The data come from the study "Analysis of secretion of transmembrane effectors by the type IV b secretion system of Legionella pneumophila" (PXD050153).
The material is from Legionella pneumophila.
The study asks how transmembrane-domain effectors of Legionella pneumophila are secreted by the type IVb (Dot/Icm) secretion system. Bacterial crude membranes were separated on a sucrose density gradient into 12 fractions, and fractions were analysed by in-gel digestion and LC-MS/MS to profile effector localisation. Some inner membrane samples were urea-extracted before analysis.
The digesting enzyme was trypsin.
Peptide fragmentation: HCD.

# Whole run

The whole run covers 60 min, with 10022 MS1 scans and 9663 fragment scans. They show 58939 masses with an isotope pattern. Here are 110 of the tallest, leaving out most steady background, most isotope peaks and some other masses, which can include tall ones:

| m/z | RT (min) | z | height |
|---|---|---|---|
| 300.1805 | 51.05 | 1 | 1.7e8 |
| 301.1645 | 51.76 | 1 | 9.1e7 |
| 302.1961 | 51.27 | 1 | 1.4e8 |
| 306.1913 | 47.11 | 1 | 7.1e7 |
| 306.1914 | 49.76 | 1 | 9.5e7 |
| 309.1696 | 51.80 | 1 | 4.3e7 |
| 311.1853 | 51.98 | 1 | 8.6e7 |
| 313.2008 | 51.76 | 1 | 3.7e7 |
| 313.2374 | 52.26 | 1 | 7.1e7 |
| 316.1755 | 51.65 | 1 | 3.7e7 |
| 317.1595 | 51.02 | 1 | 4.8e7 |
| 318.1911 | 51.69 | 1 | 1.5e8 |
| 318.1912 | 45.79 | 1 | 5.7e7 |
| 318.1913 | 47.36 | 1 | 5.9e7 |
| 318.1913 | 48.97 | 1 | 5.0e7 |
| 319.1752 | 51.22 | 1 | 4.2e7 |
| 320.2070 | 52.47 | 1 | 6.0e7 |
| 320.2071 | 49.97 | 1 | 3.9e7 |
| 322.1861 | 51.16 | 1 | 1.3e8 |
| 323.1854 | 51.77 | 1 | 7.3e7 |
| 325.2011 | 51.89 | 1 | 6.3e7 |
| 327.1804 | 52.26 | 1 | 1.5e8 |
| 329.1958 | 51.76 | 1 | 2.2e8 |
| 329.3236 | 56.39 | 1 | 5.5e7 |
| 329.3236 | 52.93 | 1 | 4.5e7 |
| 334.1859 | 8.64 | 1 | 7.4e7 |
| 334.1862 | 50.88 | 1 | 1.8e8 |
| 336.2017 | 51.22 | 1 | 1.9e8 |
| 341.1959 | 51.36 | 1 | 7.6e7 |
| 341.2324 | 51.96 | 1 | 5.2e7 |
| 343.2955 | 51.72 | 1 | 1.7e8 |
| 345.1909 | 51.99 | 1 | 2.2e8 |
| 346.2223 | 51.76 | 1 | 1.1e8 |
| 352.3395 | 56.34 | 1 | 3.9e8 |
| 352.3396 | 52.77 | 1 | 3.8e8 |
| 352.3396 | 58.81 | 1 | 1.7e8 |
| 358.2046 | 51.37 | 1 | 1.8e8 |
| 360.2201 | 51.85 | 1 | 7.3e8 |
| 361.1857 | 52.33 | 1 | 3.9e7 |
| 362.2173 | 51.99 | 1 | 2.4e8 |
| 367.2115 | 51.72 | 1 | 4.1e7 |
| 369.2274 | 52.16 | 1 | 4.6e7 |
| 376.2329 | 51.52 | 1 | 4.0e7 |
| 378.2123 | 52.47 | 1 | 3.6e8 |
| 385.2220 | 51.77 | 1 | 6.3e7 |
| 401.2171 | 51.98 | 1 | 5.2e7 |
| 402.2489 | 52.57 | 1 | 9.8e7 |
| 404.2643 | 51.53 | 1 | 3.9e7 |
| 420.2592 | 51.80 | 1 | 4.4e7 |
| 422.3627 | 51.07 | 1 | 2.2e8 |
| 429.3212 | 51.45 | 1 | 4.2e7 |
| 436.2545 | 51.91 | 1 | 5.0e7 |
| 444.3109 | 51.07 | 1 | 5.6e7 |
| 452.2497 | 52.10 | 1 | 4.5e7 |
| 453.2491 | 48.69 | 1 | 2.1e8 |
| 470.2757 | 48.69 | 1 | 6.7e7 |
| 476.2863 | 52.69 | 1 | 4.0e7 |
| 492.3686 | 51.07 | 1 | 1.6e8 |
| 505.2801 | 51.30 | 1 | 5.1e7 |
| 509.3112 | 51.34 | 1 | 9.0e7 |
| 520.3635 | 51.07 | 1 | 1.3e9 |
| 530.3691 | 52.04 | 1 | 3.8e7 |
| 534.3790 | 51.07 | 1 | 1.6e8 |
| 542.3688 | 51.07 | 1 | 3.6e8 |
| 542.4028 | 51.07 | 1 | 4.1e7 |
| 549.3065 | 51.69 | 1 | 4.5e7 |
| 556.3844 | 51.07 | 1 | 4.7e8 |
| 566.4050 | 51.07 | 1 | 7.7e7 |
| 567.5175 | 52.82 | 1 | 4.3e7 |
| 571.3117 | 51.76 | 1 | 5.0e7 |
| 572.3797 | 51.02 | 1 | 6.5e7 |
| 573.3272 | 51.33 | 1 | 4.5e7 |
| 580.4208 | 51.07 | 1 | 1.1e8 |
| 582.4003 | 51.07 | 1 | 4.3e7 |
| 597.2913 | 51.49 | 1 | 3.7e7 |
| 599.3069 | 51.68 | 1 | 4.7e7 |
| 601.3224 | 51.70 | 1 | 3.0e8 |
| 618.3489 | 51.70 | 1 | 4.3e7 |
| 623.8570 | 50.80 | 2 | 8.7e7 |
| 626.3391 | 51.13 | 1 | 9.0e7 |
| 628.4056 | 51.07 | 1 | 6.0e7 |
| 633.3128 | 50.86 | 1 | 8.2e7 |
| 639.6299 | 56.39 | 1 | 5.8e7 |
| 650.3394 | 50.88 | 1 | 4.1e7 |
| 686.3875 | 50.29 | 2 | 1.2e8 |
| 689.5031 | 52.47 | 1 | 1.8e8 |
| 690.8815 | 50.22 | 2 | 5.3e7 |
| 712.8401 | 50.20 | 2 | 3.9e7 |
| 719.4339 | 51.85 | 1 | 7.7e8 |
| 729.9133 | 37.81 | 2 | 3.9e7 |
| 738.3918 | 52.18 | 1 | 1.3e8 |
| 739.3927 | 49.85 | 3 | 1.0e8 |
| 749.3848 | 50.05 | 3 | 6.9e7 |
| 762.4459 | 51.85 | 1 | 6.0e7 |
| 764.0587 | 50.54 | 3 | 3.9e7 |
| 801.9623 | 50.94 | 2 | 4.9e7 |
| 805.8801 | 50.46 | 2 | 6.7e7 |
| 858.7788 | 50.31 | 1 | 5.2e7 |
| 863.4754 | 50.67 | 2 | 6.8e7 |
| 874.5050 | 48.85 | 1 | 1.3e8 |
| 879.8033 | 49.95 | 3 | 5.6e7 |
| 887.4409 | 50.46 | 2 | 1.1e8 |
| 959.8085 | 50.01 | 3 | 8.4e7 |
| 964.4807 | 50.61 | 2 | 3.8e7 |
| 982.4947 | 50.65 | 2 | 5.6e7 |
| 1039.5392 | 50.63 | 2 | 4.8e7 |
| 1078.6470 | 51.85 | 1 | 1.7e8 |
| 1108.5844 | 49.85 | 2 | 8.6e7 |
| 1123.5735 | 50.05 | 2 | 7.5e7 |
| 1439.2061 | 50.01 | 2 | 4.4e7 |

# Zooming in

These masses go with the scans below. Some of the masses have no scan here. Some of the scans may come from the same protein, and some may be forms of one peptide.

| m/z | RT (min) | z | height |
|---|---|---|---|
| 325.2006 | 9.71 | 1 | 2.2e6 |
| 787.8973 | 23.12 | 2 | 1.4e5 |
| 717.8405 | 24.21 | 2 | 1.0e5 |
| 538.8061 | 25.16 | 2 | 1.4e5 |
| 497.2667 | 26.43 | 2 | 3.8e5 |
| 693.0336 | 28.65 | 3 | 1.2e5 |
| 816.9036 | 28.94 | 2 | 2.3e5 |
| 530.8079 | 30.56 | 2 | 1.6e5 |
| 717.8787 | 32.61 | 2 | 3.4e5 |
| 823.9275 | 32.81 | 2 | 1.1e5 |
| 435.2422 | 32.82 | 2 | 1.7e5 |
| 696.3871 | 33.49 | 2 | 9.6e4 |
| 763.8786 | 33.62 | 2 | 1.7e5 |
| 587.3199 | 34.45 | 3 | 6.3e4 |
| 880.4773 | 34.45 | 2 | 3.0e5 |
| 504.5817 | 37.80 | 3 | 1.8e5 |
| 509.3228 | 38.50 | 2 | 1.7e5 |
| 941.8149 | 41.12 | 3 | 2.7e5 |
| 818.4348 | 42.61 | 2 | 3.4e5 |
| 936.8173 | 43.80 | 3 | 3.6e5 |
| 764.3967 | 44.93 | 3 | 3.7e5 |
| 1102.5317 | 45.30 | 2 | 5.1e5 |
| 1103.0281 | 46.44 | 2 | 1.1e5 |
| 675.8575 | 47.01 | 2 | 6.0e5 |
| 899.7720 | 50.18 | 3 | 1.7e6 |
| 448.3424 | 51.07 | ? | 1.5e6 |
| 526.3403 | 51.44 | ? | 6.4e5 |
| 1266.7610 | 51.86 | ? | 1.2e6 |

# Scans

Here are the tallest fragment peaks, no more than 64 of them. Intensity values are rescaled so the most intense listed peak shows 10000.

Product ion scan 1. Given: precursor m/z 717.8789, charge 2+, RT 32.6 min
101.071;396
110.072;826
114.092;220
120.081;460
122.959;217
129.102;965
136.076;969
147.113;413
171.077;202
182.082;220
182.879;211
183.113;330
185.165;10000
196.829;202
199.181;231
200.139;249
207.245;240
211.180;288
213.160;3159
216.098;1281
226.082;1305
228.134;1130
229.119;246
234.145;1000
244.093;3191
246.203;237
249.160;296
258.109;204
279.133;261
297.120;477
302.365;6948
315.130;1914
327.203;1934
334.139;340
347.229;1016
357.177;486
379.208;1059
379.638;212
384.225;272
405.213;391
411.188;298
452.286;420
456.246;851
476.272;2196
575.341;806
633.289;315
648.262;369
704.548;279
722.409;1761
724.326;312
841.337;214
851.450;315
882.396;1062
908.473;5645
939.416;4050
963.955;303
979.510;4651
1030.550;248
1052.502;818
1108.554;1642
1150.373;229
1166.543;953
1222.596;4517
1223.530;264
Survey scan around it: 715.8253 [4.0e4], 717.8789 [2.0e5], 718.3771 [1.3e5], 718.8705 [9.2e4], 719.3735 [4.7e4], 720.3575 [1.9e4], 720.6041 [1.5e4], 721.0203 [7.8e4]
Proposed sequence: VINEAGEFVELSK [secure, 99%]
Protein: Uncharacterized protein (lpg0771, Q5ZXG0)
Peak assignments: imm(F) 120.081, y1-H2O 129.102, y1 147.113, a2 185.165, int(IN-CO) 200.139, b2 213.160, int(NE-CO) 216.098, int(NE-H2O) 226.082, int(IN) 228.134, int(VE) 229.119, y2 234.145, int(NE) 244.093, int(EAG) 258.109, int(NEA-H2O) 297.120, int(NEA) 315.130, b3 327.203, int(GEF) 334.139, y3 347.229, int(INE) 357.177, b4 456.246, y4 476.272, y5 575.341, y6 722.409, y7 851.450, y8 908.473, y9 979.510, y10 1108.554, y11 1222.596

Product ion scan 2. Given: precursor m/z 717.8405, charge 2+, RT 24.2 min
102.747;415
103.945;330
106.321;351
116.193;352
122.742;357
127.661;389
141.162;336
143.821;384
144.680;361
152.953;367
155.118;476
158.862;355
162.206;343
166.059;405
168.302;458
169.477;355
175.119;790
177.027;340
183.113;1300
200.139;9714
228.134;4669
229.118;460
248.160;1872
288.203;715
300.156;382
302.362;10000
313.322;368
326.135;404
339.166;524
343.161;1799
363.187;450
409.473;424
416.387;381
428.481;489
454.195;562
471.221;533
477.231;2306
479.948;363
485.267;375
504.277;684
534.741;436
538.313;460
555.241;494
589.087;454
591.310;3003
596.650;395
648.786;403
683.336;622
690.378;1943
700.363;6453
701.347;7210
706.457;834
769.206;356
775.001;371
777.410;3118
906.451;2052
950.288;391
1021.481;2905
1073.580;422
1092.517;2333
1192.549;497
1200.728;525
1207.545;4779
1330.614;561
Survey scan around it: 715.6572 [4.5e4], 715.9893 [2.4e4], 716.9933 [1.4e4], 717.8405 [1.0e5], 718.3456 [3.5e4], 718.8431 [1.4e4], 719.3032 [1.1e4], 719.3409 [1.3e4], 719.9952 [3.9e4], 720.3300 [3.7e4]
Proposed sequence: NLDADESVSSELR [secure, 99%]
Protein: Lipopolysaccharide biosynthesis glycosyltransferase (lpg0821, Q5ZXB1)
Peak assignments: y1 175.119, a2 200.139, b2 228.134, int(LD) 229.118, y2 288.203, int(LDA) 300.156, b3-NH3 326.135, b3 343.161, y4 504.277, y5 591.310, y6 690.378, y7 777.410, y8 906.451, y9 1021.481, y10 1092.517, y11 1207.545

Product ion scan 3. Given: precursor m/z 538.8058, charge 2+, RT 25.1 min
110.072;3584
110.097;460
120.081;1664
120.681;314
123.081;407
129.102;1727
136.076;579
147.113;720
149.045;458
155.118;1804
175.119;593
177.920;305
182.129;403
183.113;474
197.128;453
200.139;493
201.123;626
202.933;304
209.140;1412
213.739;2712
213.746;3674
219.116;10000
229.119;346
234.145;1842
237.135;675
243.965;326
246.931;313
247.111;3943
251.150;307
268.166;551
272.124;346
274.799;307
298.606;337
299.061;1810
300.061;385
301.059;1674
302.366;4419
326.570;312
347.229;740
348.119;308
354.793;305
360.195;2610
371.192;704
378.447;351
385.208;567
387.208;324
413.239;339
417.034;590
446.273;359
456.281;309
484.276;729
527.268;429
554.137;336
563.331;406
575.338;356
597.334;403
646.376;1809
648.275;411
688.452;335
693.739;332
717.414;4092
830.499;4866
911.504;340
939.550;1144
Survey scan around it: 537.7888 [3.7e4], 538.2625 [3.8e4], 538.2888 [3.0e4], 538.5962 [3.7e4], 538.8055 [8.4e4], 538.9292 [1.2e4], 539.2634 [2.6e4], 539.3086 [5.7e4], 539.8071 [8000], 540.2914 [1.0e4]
Proposed sequence: M[+15.9949]VLAAEVISK [secure, 99%]
Protein: ParA family protein (soj, A0A133WX00)
Peak assignments: y1-H2O 129.102, y1 147.113, b2-CH4SO 183.113, int(IS) 201.123, a2 219.116, int(EV) 229.119, y2 234.145, b2 247.111, int(AAE) 272.124, y3 347.229, b3 360.195, int(AAEV) 371.192, int(LAAE) 385.208, int(AEVI) 413.239, y9-H2O 2+ 456.281, y5 575.338, y6 646.376, y7 717.414, y8 830.499

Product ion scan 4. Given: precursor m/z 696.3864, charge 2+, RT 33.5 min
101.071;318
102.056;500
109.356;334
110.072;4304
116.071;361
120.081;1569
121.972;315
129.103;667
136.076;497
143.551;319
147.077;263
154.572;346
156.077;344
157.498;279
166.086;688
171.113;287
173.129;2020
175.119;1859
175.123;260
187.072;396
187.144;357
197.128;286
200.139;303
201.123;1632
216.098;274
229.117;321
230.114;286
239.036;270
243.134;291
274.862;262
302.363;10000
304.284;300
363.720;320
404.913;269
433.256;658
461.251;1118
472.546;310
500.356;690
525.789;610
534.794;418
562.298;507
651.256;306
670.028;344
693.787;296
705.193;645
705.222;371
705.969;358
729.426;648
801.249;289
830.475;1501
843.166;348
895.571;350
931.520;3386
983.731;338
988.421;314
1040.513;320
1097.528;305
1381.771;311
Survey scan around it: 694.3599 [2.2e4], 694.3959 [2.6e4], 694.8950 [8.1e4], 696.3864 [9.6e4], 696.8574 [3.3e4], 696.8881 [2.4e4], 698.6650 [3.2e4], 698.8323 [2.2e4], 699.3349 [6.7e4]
Proposed sequence: [-17.0265]-QLVHTTNDVLLR [secure, 99%]
Protein: ParA family protein (soj, A0A133WX00)
Peak assignments: imm(Q) 101.071, imm(H) 110.072, y1 175.119, a2 197.128, a4 433.256, b4 461.251, y4 500.356, y9-H2O 2+ 525.789, y9 2+ 534.794, b5 562.298, y6 729.426, y7 830.475, y8 931.520

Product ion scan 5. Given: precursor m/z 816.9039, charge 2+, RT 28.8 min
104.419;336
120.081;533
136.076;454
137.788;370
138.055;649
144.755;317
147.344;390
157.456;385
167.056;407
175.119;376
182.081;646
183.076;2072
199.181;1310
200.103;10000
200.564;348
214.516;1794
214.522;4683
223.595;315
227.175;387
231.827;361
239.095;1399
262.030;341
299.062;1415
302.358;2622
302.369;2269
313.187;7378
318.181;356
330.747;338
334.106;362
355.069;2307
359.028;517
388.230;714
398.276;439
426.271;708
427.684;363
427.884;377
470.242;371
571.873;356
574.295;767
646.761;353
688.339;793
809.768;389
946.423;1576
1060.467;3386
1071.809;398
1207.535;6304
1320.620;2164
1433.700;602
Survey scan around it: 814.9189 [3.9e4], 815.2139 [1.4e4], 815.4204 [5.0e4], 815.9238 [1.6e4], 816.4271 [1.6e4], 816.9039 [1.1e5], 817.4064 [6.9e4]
Proposed sequence: AQLIFNEENADNVR [secure, 99%]
Protein: MCE family protein (I8Y58_001054, A0AAN5KQ56)
Peak assignments: imm(F) 120.081, y1 175.119, b2-NH3 183.076, int(LI-CO) 199.181, b2 200.103, int(LI) 227.175, b3 313.187, y3 388.230, a4 398.276, b4 426.271, y5 574.295, y6 688.339, y8 946.423, y9 1060.467, y10 1207.535, y11 1320.620, y12 1433.700

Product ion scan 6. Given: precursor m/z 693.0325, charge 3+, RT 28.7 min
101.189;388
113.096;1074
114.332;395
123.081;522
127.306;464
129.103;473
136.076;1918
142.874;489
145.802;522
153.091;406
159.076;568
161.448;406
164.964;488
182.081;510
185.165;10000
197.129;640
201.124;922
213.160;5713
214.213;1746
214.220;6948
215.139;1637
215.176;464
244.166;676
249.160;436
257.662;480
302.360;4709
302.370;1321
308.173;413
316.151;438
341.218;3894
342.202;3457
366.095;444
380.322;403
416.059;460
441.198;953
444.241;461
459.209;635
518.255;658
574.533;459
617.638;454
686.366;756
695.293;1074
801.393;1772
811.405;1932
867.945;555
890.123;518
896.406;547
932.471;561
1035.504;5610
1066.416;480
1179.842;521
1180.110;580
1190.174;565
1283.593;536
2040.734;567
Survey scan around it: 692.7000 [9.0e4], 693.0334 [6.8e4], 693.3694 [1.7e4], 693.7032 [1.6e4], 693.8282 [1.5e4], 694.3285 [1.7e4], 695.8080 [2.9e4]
Proposed sequence: IVEITDVTGIPHN[+0.9840]GC[+57.0215]KPPK isolated at M+1 [uncertain, 60%]
Protein: Small ribosomal subunit protein uS11 (rpsK, Q5ZYM0), if the peptide is right
Peak assignments: y1-H2O 129.103, int(TG) 159.076, a2 185.165, int(IT-H2O) 197.129, int(VT) 201.124, b2 213.160, int(IT) 215.139, y2 244.166, int(TDV) 316.151, y3 341.218, b3 342.202, int(EITD) 459.209, y9 2+ 518.255, y6 686.366, int(PHN[+0.9840]GC[+57.0215]K) 695.293, y7 801.393, y15 2+ 811.405, y16 2+ 867.945, y17 2+ 932.471, y9 1035.504

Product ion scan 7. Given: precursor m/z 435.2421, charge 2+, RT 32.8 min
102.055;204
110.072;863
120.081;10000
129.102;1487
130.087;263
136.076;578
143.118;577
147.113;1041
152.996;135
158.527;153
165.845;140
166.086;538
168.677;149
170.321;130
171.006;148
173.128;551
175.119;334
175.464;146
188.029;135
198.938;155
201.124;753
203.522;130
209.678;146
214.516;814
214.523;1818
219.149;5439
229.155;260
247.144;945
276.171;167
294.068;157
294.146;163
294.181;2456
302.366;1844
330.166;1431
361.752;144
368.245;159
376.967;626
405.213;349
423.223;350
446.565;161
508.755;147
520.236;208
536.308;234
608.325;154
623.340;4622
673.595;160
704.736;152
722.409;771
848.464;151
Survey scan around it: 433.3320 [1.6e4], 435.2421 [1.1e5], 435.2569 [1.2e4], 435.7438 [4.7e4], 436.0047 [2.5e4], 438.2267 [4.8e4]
Proposed sequence: FVSLEFK [secure, 99%]
Protein: Uncharacterized protein (lpg0771, Q5ZXG0)
Peak assignments: imm(E) 102.055, imm(F) 120.081, y1-H2O 129.102, y1-NH3 130.087, y1 147.113, int(SL-CO) 173.128, int(SL) 201.124, a2 219.149, b2 247.144, y2-H2O 276.171, y2 294.181, int(SLE) 330.166, y3-H2O 405.213, y3 423.223, y4 536.308, y5 623.340, y6 722.409

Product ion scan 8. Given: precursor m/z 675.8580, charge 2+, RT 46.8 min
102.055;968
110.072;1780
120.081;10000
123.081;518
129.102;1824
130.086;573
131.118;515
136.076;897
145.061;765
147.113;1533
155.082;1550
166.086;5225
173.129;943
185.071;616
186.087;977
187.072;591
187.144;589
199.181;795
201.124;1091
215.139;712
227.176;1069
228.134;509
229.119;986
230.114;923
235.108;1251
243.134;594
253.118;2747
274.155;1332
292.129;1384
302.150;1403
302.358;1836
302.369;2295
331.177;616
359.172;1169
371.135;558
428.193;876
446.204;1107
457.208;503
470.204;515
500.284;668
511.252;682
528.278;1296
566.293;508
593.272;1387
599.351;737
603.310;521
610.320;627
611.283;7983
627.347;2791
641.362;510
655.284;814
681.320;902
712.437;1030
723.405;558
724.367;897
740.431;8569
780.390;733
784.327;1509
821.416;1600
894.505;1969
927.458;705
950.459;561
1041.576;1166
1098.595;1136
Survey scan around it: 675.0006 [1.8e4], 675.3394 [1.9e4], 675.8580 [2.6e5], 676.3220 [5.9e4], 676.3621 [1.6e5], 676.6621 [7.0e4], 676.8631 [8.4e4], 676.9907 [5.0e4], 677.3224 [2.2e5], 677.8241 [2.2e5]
Proposed sequence: KGDQVVIPGFGSF [secure, 99%]
Protein: HU family DNA-binding protein (C3928_09350, A0A131NB36)
Peak assignments: imm(F) 120.081, int(GS) 145.061, int(PG) 155.082, y1 166.086, int(QV) 228.134, y2-H2O 235.108, y2 253.118, y3-H2O 292.129, int(PGF) 302.150, int(PGFG) 359.172, int(PGFGS) 446.204, y4 457.208, a5 500.284, b5-NH3 511.252, b5 528.278, y6-H2O 593.272, a6 599.351, b6-NH3 610.320, y6 611.283, b6 627.347, a7 712.437, b7-NH3 723.405, y7 724.367, b7 740.431, b9 894.505, b10 1041.576, b11 1098.595

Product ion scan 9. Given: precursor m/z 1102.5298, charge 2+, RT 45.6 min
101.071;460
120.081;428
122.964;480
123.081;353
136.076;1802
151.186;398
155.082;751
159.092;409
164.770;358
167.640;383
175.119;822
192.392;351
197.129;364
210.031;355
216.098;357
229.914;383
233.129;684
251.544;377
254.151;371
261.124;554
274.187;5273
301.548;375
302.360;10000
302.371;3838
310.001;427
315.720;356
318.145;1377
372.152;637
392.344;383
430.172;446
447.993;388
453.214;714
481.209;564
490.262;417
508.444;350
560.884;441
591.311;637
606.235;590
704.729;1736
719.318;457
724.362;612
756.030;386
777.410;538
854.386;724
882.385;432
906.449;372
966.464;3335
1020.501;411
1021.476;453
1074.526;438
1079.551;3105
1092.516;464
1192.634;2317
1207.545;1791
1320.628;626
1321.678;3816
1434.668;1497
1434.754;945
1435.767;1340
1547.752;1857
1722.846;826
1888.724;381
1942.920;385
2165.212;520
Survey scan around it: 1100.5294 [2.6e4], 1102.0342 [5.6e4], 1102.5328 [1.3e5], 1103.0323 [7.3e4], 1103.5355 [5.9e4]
Against scan 2, this peptide measures about 769.38 Da heavier. Shared peaks include scan 2's y1, y5, y7, y8, y9, y10 and y11.
Proposed sequence: AQGDWVLNLDADESVSSELR [secure, 99%]
Protein: Lipopolysaccharide biosynthesis glycosyltransferase (lpg0821, Q5ZXB1)
Peak assignments: imm(Q) 101.071, imm(W) 159.092, y1 175.119, b4 372.152, y5 591.311, y7 777.410, y8 906.449, y9 1021.476, y10 1092.516, y11 1207.545, y12 1320.628, y13 1434.668, y14 1547.752

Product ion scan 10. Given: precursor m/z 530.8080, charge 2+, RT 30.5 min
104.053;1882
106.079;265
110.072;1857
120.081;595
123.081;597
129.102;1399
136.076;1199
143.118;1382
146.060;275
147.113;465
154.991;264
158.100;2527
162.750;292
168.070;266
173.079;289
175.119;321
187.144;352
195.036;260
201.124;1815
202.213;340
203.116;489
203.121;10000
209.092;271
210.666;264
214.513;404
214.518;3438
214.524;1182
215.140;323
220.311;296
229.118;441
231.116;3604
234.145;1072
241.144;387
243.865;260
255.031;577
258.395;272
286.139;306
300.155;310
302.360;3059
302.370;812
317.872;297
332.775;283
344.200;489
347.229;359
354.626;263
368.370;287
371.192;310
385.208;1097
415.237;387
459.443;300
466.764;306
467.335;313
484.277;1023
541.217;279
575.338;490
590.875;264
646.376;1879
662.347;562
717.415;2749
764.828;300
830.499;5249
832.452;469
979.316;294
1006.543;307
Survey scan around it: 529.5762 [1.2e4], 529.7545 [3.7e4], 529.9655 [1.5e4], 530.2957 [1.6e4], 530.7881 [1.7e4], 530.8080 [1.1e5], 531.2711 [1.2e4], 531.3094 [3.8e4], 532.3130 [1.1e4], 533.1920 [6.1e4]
Relative to scan 3, this peptide measures about 16.00 Da lighter. Shared peaks include scan 3's y1, y2, y3, y5, y6, y7 and y8. Moved by the same mass: scan 3's b2 to 231.116, b3 to 344.200.
Proposed sequence: MVLAAEVISK [secure, 99%]
Protein: ParA family protein (soj, A0A133WX00)
Peak assignments: imm(M) 104.053, y1-H2O 129.102, y1 147.113, int(IS) 201.124, a2 203.121, int(EV) 229.118, b2 231.116, y2 234.145, int(AEV) 300.155, b3 344.200, y3 347.229, int(AAEV) 371.192, int(LAAE) 385.208, b4 415.237, y5 575.338, y6 646.376, y7 717.415, y8 830.499

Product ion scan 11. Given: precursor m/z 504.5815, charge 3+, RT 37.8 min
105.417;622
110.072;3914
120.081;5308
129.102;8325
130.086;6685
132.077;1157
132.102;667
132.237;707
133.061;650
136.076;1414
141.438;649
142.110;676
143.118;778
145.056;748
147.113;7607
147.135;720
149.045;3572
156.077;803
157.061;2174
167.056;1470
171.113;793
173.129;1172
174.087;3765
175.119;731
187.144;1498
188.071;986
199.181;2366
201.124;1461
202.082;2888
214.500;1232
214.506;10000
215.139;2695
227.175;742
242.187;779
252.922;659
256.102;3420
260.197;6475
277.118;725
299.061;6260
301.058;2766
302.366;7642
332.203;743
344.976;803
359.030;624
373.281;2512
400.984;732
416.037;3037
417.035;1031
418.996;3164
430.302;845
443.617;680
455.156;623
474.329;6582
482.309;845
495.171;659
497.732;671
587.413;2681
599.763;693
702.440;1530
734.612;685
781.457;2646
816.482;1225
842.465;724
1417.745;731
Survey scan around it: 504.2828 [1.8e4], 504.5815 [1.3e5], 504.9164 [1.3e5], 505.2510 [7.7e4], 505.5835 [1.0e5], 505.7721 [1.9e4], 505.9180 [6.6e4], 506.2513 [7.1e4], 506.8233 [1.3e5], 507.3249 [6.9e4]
Proposed sequence: unassigned

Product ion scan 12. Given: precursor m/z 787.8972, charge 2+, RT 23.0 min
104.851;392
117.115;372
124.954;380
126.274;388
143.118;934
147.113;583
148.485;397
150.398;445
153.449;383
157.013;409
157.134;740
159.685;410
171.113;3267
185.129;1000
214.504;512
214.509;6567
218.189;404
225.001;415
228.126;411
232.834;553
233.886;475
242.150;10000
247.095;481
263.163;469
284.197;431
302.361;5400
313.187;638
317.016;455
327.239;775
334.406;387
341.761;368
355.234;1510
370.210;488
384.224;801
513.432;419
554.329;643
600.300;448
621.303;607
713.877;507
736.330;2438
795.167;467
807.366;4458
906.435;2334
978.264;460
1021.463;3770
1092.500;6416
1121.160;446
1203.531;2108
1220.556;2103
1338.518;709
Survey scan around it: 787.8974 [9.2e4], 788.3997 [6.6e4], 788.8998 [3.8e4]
Proposed sequence: AVALQADVADC[+57.0215]QSVK [secure, 99%]
Protein: Enoyl-[acyl-carrier-protein] reductase FabL (fabL, A0AAN5Q458)
Peak assignments: a2 143.118, y1 147.113, int(AL-CO) 157.134, b2 171.113, int(AL) 185.129, b3 242.150, int(VAL) 284.197, int(ALQ) 313.187, a4 327.239, b4 355.234, int(ALQA) 384.224, b6 554.329, y5 621.303, y6 736.330, y7 807.366, y8 906.435, y9 1021.463, y10 1092.500, y11-NH3 1203.531, y11 1220.556

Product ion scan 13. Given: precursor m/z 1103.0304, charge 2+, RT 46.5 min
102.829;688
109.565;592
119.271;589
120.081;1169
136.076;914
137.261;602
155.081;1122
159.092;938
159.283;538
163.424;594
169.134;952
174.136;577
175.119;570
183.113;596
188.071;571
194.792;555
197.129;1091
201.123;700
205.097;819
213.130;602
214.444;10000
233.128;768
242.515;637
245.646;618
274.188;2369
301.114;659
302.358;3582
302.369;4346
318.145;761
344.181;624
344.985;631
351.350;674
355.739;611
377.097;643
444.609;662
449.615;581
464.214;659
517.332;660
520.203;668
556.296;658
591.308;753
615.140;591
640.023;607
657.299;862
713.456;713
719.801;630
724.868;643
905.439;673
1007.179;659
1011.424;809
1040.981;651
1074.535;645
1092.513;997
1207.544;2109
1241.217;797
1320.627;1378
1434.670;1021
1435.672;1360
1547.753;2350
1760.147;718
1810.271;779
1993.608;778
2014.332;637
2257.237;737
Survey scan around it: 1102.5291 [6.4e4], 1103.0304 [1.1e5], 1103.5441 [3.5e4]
Proposed sequence: AQGDWVLNLDADESVSSELR isolated at M+1 [probable, 90%]
Protein: Lipopolysaccharide biosynthesis glycosyltransferase (lpg0821, Q5ZXB1)
Peak assignments: imm(W) 159.092, y1 175.119, y5 591.308, b6 657.299, y10 1092.513, y11 1207.544, y12 1320.627, y13 1434.670, y13 iso1 1435.672, y14 1547.753

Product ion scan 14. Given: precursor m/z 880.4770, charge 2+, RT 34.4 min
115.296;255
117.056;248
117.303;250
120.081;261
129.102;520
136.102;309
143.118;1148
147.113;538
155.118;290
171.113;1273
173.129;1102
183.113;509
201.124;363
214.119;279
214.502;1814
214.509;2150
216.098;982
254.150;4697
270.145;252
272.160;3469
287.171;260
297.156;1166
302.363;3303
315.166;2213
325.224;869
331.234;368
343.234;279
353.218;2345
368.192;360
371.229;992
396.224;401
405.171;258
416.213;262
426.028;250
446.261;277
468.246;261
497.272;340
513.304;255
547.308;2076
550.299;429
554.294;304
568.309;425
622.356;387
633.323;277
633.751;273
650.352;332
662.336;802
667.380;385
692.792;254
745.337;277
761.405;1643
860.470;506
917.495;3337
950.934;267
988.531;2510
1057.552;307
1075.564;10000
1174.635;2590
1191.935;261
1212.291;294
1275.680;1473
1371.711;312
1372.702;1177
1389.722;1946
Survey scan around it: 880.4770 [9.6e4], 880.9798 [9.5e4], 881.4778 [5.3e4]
Proposed sequence: GITVNTVSAGVVDTDALK [secure, 99%]
Protein: Enoyl-[acyl-carrier-protein] reductase FabL (fabL, A0AAN5Q458)
Peak assignments: y1-H2O 129.102, a2 143.118, y1 147.113, b2 171.113, int(TV-CO) 173.129, int(TV-H2O) 183.113, int(TV) 201.124, int(VN) 214.119, int(NT) 216.098, b3-H2O 254.150, b3 272.160, int(TVN-H2O) 297.156, int(TVN) 315.166, y3 331.234, a4 343.234, b4-H2O 353.218, b4 371.229, int(TVNT) 416.213, y4 446.261, b5-NH3 468.246, y5 547.308, b6-H2O 568.309, y6 662.336, b7-H2O 667.380, y7 761.405, y8 860.470, y9 917.495, y10 988.531, y11-H2O 1057.552, y11 1075.564, y12 1174.635, y13 1275.680, y14-H2O 1371.711, y14-NH3 1372.702, y14 1389.722

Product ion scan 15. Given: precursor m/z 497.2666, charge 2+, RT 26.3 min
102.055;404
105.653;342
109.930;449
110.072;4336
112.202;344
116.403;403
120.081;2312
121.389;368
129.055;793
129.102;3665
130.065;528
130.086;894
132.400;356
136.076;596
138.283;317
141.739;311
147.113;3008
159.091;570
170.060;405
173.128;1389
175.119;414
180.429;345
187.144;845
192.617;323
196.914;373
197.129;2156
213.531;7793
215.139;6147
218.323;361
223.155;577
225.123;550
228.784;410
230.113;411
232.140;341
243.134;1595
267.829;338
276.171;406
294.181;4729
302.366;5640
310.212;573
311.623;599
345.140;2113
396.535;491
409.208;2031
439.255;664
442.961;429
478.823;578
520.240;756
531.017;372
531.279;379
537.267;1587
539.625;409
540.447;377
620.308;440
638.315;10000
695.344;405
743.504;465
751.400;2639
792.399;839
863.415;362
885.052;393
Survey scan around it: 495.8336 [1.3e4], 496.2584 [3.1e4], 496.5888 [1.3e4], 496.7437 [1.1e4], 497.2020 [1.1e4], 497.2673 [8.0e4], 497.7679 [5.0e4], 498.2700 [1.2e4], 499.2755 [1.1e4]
Proposed sequence: ELITQDFK [secure, 99%]
Protein: Small ribosomal subunit protein uS11 (rpsK, Q5ZYM0)
Peak assignments: a1 102.055, imm(F) 120.081, y1-H2O 129.102, y1-NH3 130.086, y1 147.113, a2 215.139, b2-H2O 225.123, int(TQ) 230.113, b2 243.134, y2-H2O 276.171, y2 294.181, int(TQD) 345.140, y3 409.208, b4-H2O 439.255, y4-NH3 520.240, y4 537.267, y5-H2O 620.308, y5 638.315, y6 751.400

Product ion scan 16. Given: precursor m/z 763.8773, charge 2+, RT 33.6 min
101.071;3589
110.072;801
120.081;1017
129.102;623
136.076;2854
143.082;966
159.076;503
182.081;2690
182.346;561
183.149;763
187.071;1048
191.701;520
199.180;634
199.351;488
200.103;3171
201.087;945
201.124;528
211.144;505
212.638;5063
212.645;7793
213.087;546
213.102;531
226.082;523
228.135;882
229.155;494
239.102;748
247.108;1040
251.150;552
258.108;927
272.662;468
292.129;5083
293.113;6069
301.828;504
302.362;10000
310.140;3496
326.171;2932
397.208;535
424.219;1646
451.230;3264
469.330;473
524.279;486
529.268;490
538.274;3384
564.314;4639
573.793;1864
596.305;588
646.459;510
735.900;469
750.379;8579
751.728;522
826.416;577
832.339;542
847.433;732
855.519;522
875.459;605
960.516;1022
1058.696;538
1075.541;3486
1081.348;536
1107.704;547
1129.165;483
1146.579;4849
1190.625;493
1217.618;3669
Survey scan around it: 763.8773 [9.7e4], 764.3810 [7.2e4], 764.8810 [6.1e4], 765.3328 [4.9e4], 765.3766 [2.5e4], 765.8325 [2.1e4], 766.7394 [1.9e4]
Proposed sequence: AEIHIGEPIDAAQY [secure, 99%]
Protein: 1-acyl-sn-glycerol-3-phosphate acyltransferase (C3928_03415, A0A2S6F637)
Peak assignments: imm(Q) 101.071, imm(H) 110.072, imm(Y) 136.076, int(AA) 143.082, int(GE-CO) 159.076, y1 182.081, int(PI-CO) 183.149, int(GE) 187.071, int(AQ) 200.103, b2 201.087, int(PI) 211.144, int(IH) 251.150, int(DAA) 258.108, y2-H2O 292.129, y2-NH3 293.113, y2 310.140, int(PID) 326.171, int(IGEP) 397.208, b8 2+ 424.219, b4 451.230, b10-H2O 2+ 529.268, b10 2+ 538.274, b5 564.314, b11 2+ 573.793, int(PIDAAQ) 596.305, b7 750.379, b8 847.433, b9 960.516, b10 1075.541, b11 1146.579, b12 1217.618

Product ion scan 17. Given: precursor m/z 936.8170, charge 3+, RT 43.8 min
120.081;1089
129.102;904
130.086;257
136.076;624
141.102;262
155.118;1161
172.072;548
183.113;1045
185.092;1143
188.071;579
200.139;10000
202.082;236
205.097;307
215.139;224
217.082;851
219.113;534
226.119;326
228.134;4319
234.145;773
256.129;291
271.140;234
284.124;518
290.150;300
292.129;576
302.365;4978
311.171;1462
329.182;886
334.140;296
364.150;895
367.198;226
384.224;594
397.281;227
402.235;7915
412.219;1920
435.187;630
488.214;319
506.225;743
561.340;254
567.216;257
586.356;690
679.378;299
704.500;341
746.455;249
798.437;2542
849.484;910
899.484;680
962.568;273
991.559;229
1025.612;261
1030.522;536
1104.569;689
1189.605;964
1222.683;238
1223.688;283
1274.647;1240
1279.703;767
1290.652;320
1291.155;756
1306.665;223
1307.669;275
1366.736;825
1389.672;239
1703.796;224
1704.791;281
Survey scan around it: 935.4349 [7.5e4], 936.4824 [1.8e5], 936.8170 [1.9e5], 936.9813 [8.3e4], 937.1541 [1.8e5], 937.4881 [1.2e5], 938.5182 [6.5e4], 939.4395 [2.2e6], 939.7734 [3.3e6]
Proposed sequence: NITTPTLIIHAQDDPFMTPDAIPASK isolated at M+1 [probable, 90%]
Protein: Hydrolase (JBJ86_02745, A0AAN5SZQ1)
Peak assignments: imm(F) 120.081, y1-H2O 129.102, y1-NH3 130.086, a2 200.139, int(IT) 215.139, b2 228.134, y2 234.145, int(PAS) 256.129, int(PDA) 284.124, b3-H2O 311.171, b3 329.182, y4-H2O 384.224, y4 402.235, b4-H2O 412.219, y6 586.356, y8 798.437, y9 899.484, y10 1030.522, y22 2+ 1189.605, y12 1274.647, y24 2+ 1290.652, y24 2+ iso1 1291.155, y13 1389.672, y16 1703.796, y16 iso1 1704.791

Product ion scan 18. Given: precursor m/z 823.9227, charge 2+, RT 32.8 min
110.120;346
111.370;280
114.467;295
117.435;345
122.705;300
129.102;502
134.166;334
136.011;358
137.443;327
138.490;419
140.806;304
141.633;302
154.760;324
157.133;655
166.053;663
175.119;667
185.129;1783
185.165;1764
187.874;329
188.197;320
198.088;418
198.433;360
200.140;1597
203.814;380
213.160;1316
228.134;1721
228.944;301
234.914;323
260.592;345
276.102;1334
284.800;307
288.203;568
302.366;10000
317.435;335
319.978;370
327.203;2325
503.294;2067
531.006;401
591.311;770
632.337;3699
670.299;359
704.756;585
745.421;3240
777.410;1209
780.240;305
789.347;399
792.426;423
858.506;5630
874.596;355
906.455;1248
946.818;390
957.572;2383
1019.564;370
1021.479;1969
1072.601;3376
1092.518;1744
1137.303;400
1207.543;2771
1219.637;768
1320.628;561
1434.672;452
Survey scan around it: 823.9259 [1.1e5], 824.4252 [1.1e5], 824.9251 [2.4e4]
Relative to scan 2, the neutral mass is about 212.16 Da heavier. Recurring here: scan 2's y1, y2, y5, y7, y8, y9, y10 and y11.
Proposed sequence: VLNLDADESVSSELR [probable, 90%]
Protein: Lipopolysaccharide biosynthesis glycosyltransferase (lpg0821, Q5ZXB1)
Peak assignments: y1 175.119, a2 185.165, b2 213.160, y2 288.203, b3 327.203, y5 591.311, y7 777.410, y8 906.455, y9 1021.479, y10 1092.518, y11 1207.543, y12 1320.628, y13 1434.672

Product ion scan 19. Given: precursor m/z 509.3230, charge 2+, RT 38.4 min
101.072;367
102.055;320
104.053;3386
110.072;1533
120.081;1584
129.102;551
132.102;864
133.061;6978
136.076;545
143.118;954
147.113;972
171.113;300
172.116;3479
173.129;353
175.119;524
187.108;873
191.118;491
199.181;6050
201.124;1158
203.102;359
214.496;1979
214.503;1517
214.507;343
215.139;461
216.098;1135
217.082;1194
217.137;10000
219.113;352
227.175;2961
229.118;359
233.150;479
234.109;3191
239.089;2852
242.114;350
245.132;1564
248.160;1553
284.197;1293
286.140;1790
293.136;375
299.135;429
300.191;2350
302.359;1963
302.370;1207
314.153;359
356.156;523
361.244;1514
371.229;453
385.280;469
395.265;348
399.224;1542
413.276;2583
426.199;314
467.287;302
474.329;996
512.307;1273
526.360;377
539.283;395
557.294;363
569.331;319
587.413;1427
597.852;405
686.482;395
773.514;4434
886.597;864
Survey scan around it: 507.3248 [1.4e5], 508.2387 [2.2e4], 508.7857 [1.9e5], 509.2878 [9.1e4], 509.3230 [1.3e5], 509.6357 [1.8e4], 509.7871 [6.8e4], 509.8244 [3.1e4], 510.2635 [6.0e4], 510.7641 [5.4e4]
Proposed sequence: MLSVIIITK [secure, 99%]
Protein: Lipopolysaccharide biosynthesis glycosyltransferase (lpg0821, Q5ZXB1)
Peak assignments: imm(M) 104.053, y1-H2O 129.102, y1 147.113, a2 217.137, b2 245.132, y2 248.160, int(LSV) 300.191, b3-H2O 314.153, y3 361.244, int(LSVI) 413.276, y4 474.329, y5 587.413, y6 686.482, y7 773.514, y8 886.597

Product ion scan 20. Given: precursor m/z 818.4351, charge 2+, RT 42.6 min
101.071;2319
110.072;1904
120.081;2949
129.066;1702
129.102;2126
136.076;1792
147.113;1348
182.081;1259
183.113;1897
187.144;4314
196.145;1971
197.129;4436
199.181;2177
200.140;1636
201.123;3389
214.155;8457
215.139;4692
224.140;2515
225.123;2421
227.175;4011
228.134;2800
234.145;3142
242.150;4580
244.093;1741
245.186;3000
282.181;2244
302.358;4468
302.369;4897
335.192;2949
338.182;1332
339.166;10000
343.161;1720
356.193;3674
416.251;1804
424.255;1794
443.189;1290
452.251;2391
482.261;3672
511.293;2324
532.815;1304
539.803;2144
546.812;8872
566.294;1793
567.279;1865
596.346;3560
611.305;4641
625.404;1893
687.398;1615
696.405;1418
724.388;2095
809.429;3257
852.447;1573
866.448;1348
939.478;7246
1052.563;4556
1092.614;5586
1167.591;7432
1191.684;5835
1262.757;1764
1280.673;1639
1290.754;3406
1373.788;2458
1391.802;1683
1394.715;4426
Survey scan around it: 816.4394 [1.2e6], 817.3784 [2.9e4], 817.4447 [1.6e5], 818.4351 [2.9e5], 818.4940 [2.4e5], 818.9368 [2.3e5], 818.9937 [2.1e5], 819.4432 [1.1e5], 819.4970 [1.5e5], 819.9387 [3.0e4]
Proposed sequence: QLNLDLSQIEFTSK [secure, 99%]
Protein: Peptidase (JBJ86_05660, A0AAN5T088)
Peak assignments: a1 101.071, imm(F) 120.081, y1-H2O 129.102, y1 147.113, int(LS-H2O) 183.113, int(LN-CO) 200.140, int(LS) 201.123, a2 214.155, b2-H2O 224.140, b2-NH3 225.123, int(LN) 228.134, y2 234.145, b2 242.150, y3 335.192, b3-H2O 338.182, b3-NH3 339.166, int(NLD) 343.161, b3 356.193, b4-NH3 452.251, y4 482.261, b5-H2O 566.294, b5-NH3 567.279, y5 611.305, y6 724.388, prec-H2O 2+ 809.429, y7 852.447, y8 939.478, y9 1052.563, y10 1167.591, y11 1280.673, y12 1394.715

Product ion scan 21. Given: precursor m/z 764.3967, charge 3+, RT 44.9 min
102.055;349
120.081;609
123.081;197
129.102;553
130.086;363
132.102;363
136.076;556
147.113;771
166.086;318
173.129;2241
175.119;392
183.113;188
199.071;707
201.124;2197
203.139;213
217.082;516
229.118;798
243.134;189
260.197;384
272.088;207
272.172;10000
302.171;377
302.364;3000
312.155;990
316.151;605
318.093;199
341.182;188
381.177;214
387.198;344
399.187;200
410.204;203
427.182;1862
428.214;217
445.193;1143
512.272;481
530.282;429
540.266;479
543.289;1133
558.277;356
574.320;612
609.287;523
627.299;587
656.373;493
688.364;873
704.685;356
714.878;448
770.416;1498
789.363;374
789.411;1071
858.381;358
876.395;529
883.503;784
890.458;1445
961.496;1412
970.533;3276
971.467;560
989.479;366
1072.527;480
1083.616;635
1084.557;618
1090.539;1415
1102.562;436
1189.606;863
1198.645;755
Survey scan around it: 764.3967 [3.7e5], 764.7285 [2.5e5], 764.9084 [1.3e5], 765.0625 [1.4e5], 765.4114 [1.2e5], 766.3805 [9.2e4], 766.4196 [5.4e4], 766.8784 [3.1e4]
Proposed sequence: SLTGSLSDDILVEATTNGQEIK [secure, 99%]
Protein: Uncharacterized protein (lpg0771, Q5ZXG0)
Peak assignments: imm(E) 102.055, y1-H2O 129.102, y1-NH3 130.086, y1 147.113, a2 173.129, b2-H2O 183.113, b2 201.124, y2 260.197, b3 302.171, int(LSD) 316.151, int(SDD) 318.093, b4-H2O 341.182, b5-H2O 428.214, y5 574.320, y6 688.364, y7 789.411, b9-H2O 858.381, b9 876.395, y8 890.458, y9 961.496, b10-H2O 971.467, b10 989.479, y10-H2O 1072.527, b11-H2O 1084.557, y10 1090.539, b11 1102.562, y11 1189.606

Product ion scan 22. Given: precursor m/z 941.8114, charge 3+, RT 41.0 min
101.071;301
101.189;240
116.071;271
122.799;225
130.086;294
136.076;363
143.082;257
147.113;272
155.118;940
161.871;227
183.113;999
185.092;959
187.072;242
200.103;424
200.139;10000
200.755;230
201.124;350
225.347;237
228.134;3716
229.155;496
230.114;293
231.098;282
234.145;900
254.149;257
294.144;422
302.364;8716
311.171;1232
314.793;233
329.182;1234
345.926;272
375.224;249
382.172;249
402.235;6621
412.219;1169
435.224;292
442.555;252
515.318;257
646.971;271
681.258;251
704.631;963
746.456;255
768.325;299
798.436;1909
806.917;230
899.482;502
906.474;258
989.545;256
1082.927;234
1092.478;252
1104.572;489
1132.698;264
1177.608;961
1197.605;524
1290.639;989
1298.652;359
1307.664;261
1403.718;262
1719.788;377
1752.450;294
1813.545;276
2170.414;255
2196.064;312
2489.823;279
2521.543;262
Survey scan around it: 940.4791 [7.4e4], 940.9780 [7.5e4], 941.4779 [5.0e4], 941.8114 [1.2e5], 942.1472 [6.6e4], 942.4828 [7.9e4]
Proposed sequence: NITTPTLIIHAQDDPFM[+15.9949]TPDAIPASK [probable, 90%]
Protein: Hydrolase (JBJ86_02745, A0AAN5SZQ1)
Peak assignments: imm(Q) 101.071, y1-NH3 130.086, y1 147.113, int(DA) 187.072, int(AQ) 200.103, a2 200.139, b2 228.134, y2 234.145, b3-H2O 311.171, b3 329.182, y4 402.235, b4-H2O 412.219, y5 515.318, y8 798.436, b15-H2O 2+ 806.917, y9 899.482, y22 2+ 1197.605, y12 1290.639, y24 2+ 1298.652, y16 1719.788

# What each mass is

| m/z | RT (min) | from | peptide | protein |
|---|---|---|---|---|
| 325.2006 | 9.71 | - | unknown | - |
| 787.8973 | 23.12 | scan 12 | AVALQADVADC[+57.0215]QSVK | fabL |
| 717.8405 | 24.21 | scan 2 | NLDADESVSSELR | Lipopolysaccharide biosynthesis glycosyltransferase (Q5ZXB1) |
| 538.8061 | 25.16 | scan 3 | M[+15.9949]VLAAEVISK | soj |
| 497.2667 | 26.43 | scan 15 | ELITQDFK | rpsK |
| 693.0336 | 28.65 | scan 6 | IVEITDVTGIPHN[+0.9840]GC[+57.0215]KPPK isolated at M+1 (uncertain) | rpsK, if the peptide is right |
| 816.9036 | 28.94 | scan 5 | AQLIFNEENADNVR | MCE family protein (A0AAN5KQ56) |
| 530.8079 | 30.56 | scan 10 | MVLAAEVISK | soj |
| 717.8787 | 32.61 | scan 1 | VINEAGEFVELSK | Uncharacterized protein (Q5ZXG0) |
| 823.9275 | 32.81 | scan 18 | VLNLDADESVSSELR | Lipopolysaccharide biosynthesis glycosyltransferase (Q5ZXB1) |
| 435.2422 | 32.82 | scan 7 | FVSLEFK | Uncharacterized protein (Q5ZXG0) |
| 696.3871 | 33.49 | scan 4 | [-17.0265]-QLVHTTNDVLLR | soj |
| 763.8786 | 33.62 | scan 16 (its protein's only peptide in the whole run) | AEIHIGEPIDAAQY | 1-acyl-sn-glycerol-3-phosphate acyltransferase (A0A2S6F637) (rests on one peptide) |
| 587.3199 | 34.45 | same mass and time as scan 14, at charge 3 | GITVNTVSAGVVDTDALK | fabL |
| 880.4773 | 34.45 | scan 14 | GITVNTVSAGVVDTDALK | fabL |
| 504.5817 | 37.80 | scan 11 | unknown | - |
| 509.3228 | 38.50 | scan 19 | MLSVIIITK | Lipopolysaccharide biosynthesis glycosyltransferase (Q5ZXB1) |
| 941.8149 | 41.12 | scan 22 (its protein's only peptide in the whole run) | NITTPTLIIHAQDDPFM[+15.9949]TPDAIPASK | Hydrolase (A0AAN5SZQ1) (rests on one peptide) |
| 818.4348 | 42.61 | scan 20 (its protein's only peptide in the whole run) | QLNLDLSQIEFTSK | Peptidase (A0AAN5T088) (rests on one peptide) |
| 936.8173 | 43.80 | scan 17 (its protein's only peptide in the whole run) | NITTPTLIIHAQDDPFMTPDAIPASK isolated at M+1 | Hydrolase (A0AAN5SZQ1) (rests on one peptide) |
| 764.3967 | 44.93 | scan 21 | SLTGSLSDDILVEATTNGQEIK | Uncharacterized protein (Q5ZXG0) |
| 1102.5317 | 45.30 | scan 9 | AQGDWVLNLDADESVSSELR | Lipopolysaccharide biosynthesis glycosyltransferase (Q5ZXB1) |
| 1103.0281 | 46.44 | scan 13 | AQGDWVLNLDADESVSSELR isolated at M+1 | Lipopolysaccharide biosynthesis glycosyltransferase (Q5ZXB1) |
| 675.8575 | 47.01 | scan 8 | KGDQVVIPGFGSF | HU family DNA-binding protein (A0A131NB36) |
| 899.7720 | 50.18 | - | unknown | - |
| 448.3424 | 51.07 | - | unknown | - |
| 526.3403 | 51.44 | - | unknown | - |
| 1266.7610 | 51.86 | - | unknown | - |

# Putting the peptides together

- Scans 1, 7 and 21: 3 peptides of Uncharacterized protein (lpg0771, Q5ZXG0). These scans cover residues 11-23, 328-349 and 378-384 of its 564 residues.
- Scans 2, 9, 13, 18 and 19: 4 peptides of Lipopolysaccharide biosynthesis glycosyltransferase (lpg0821, Q5ZXB1). These scans cover residues 1-9 and 69-88 of its 259 residues.
- Scans 3, 4 and 10: 2 peptides of ParA family protein (soj, A0A133WX00). These scans cover residues 55-66 and 242-251 of its 256 residues.
- Scans 12 and 14: 2 peptides of Enoyl-[acyl-carrier-protein] reductase FabL (fabL, A0AAN5Q458). These scans cover residues 60-74 and 178-195 of its 252 residues.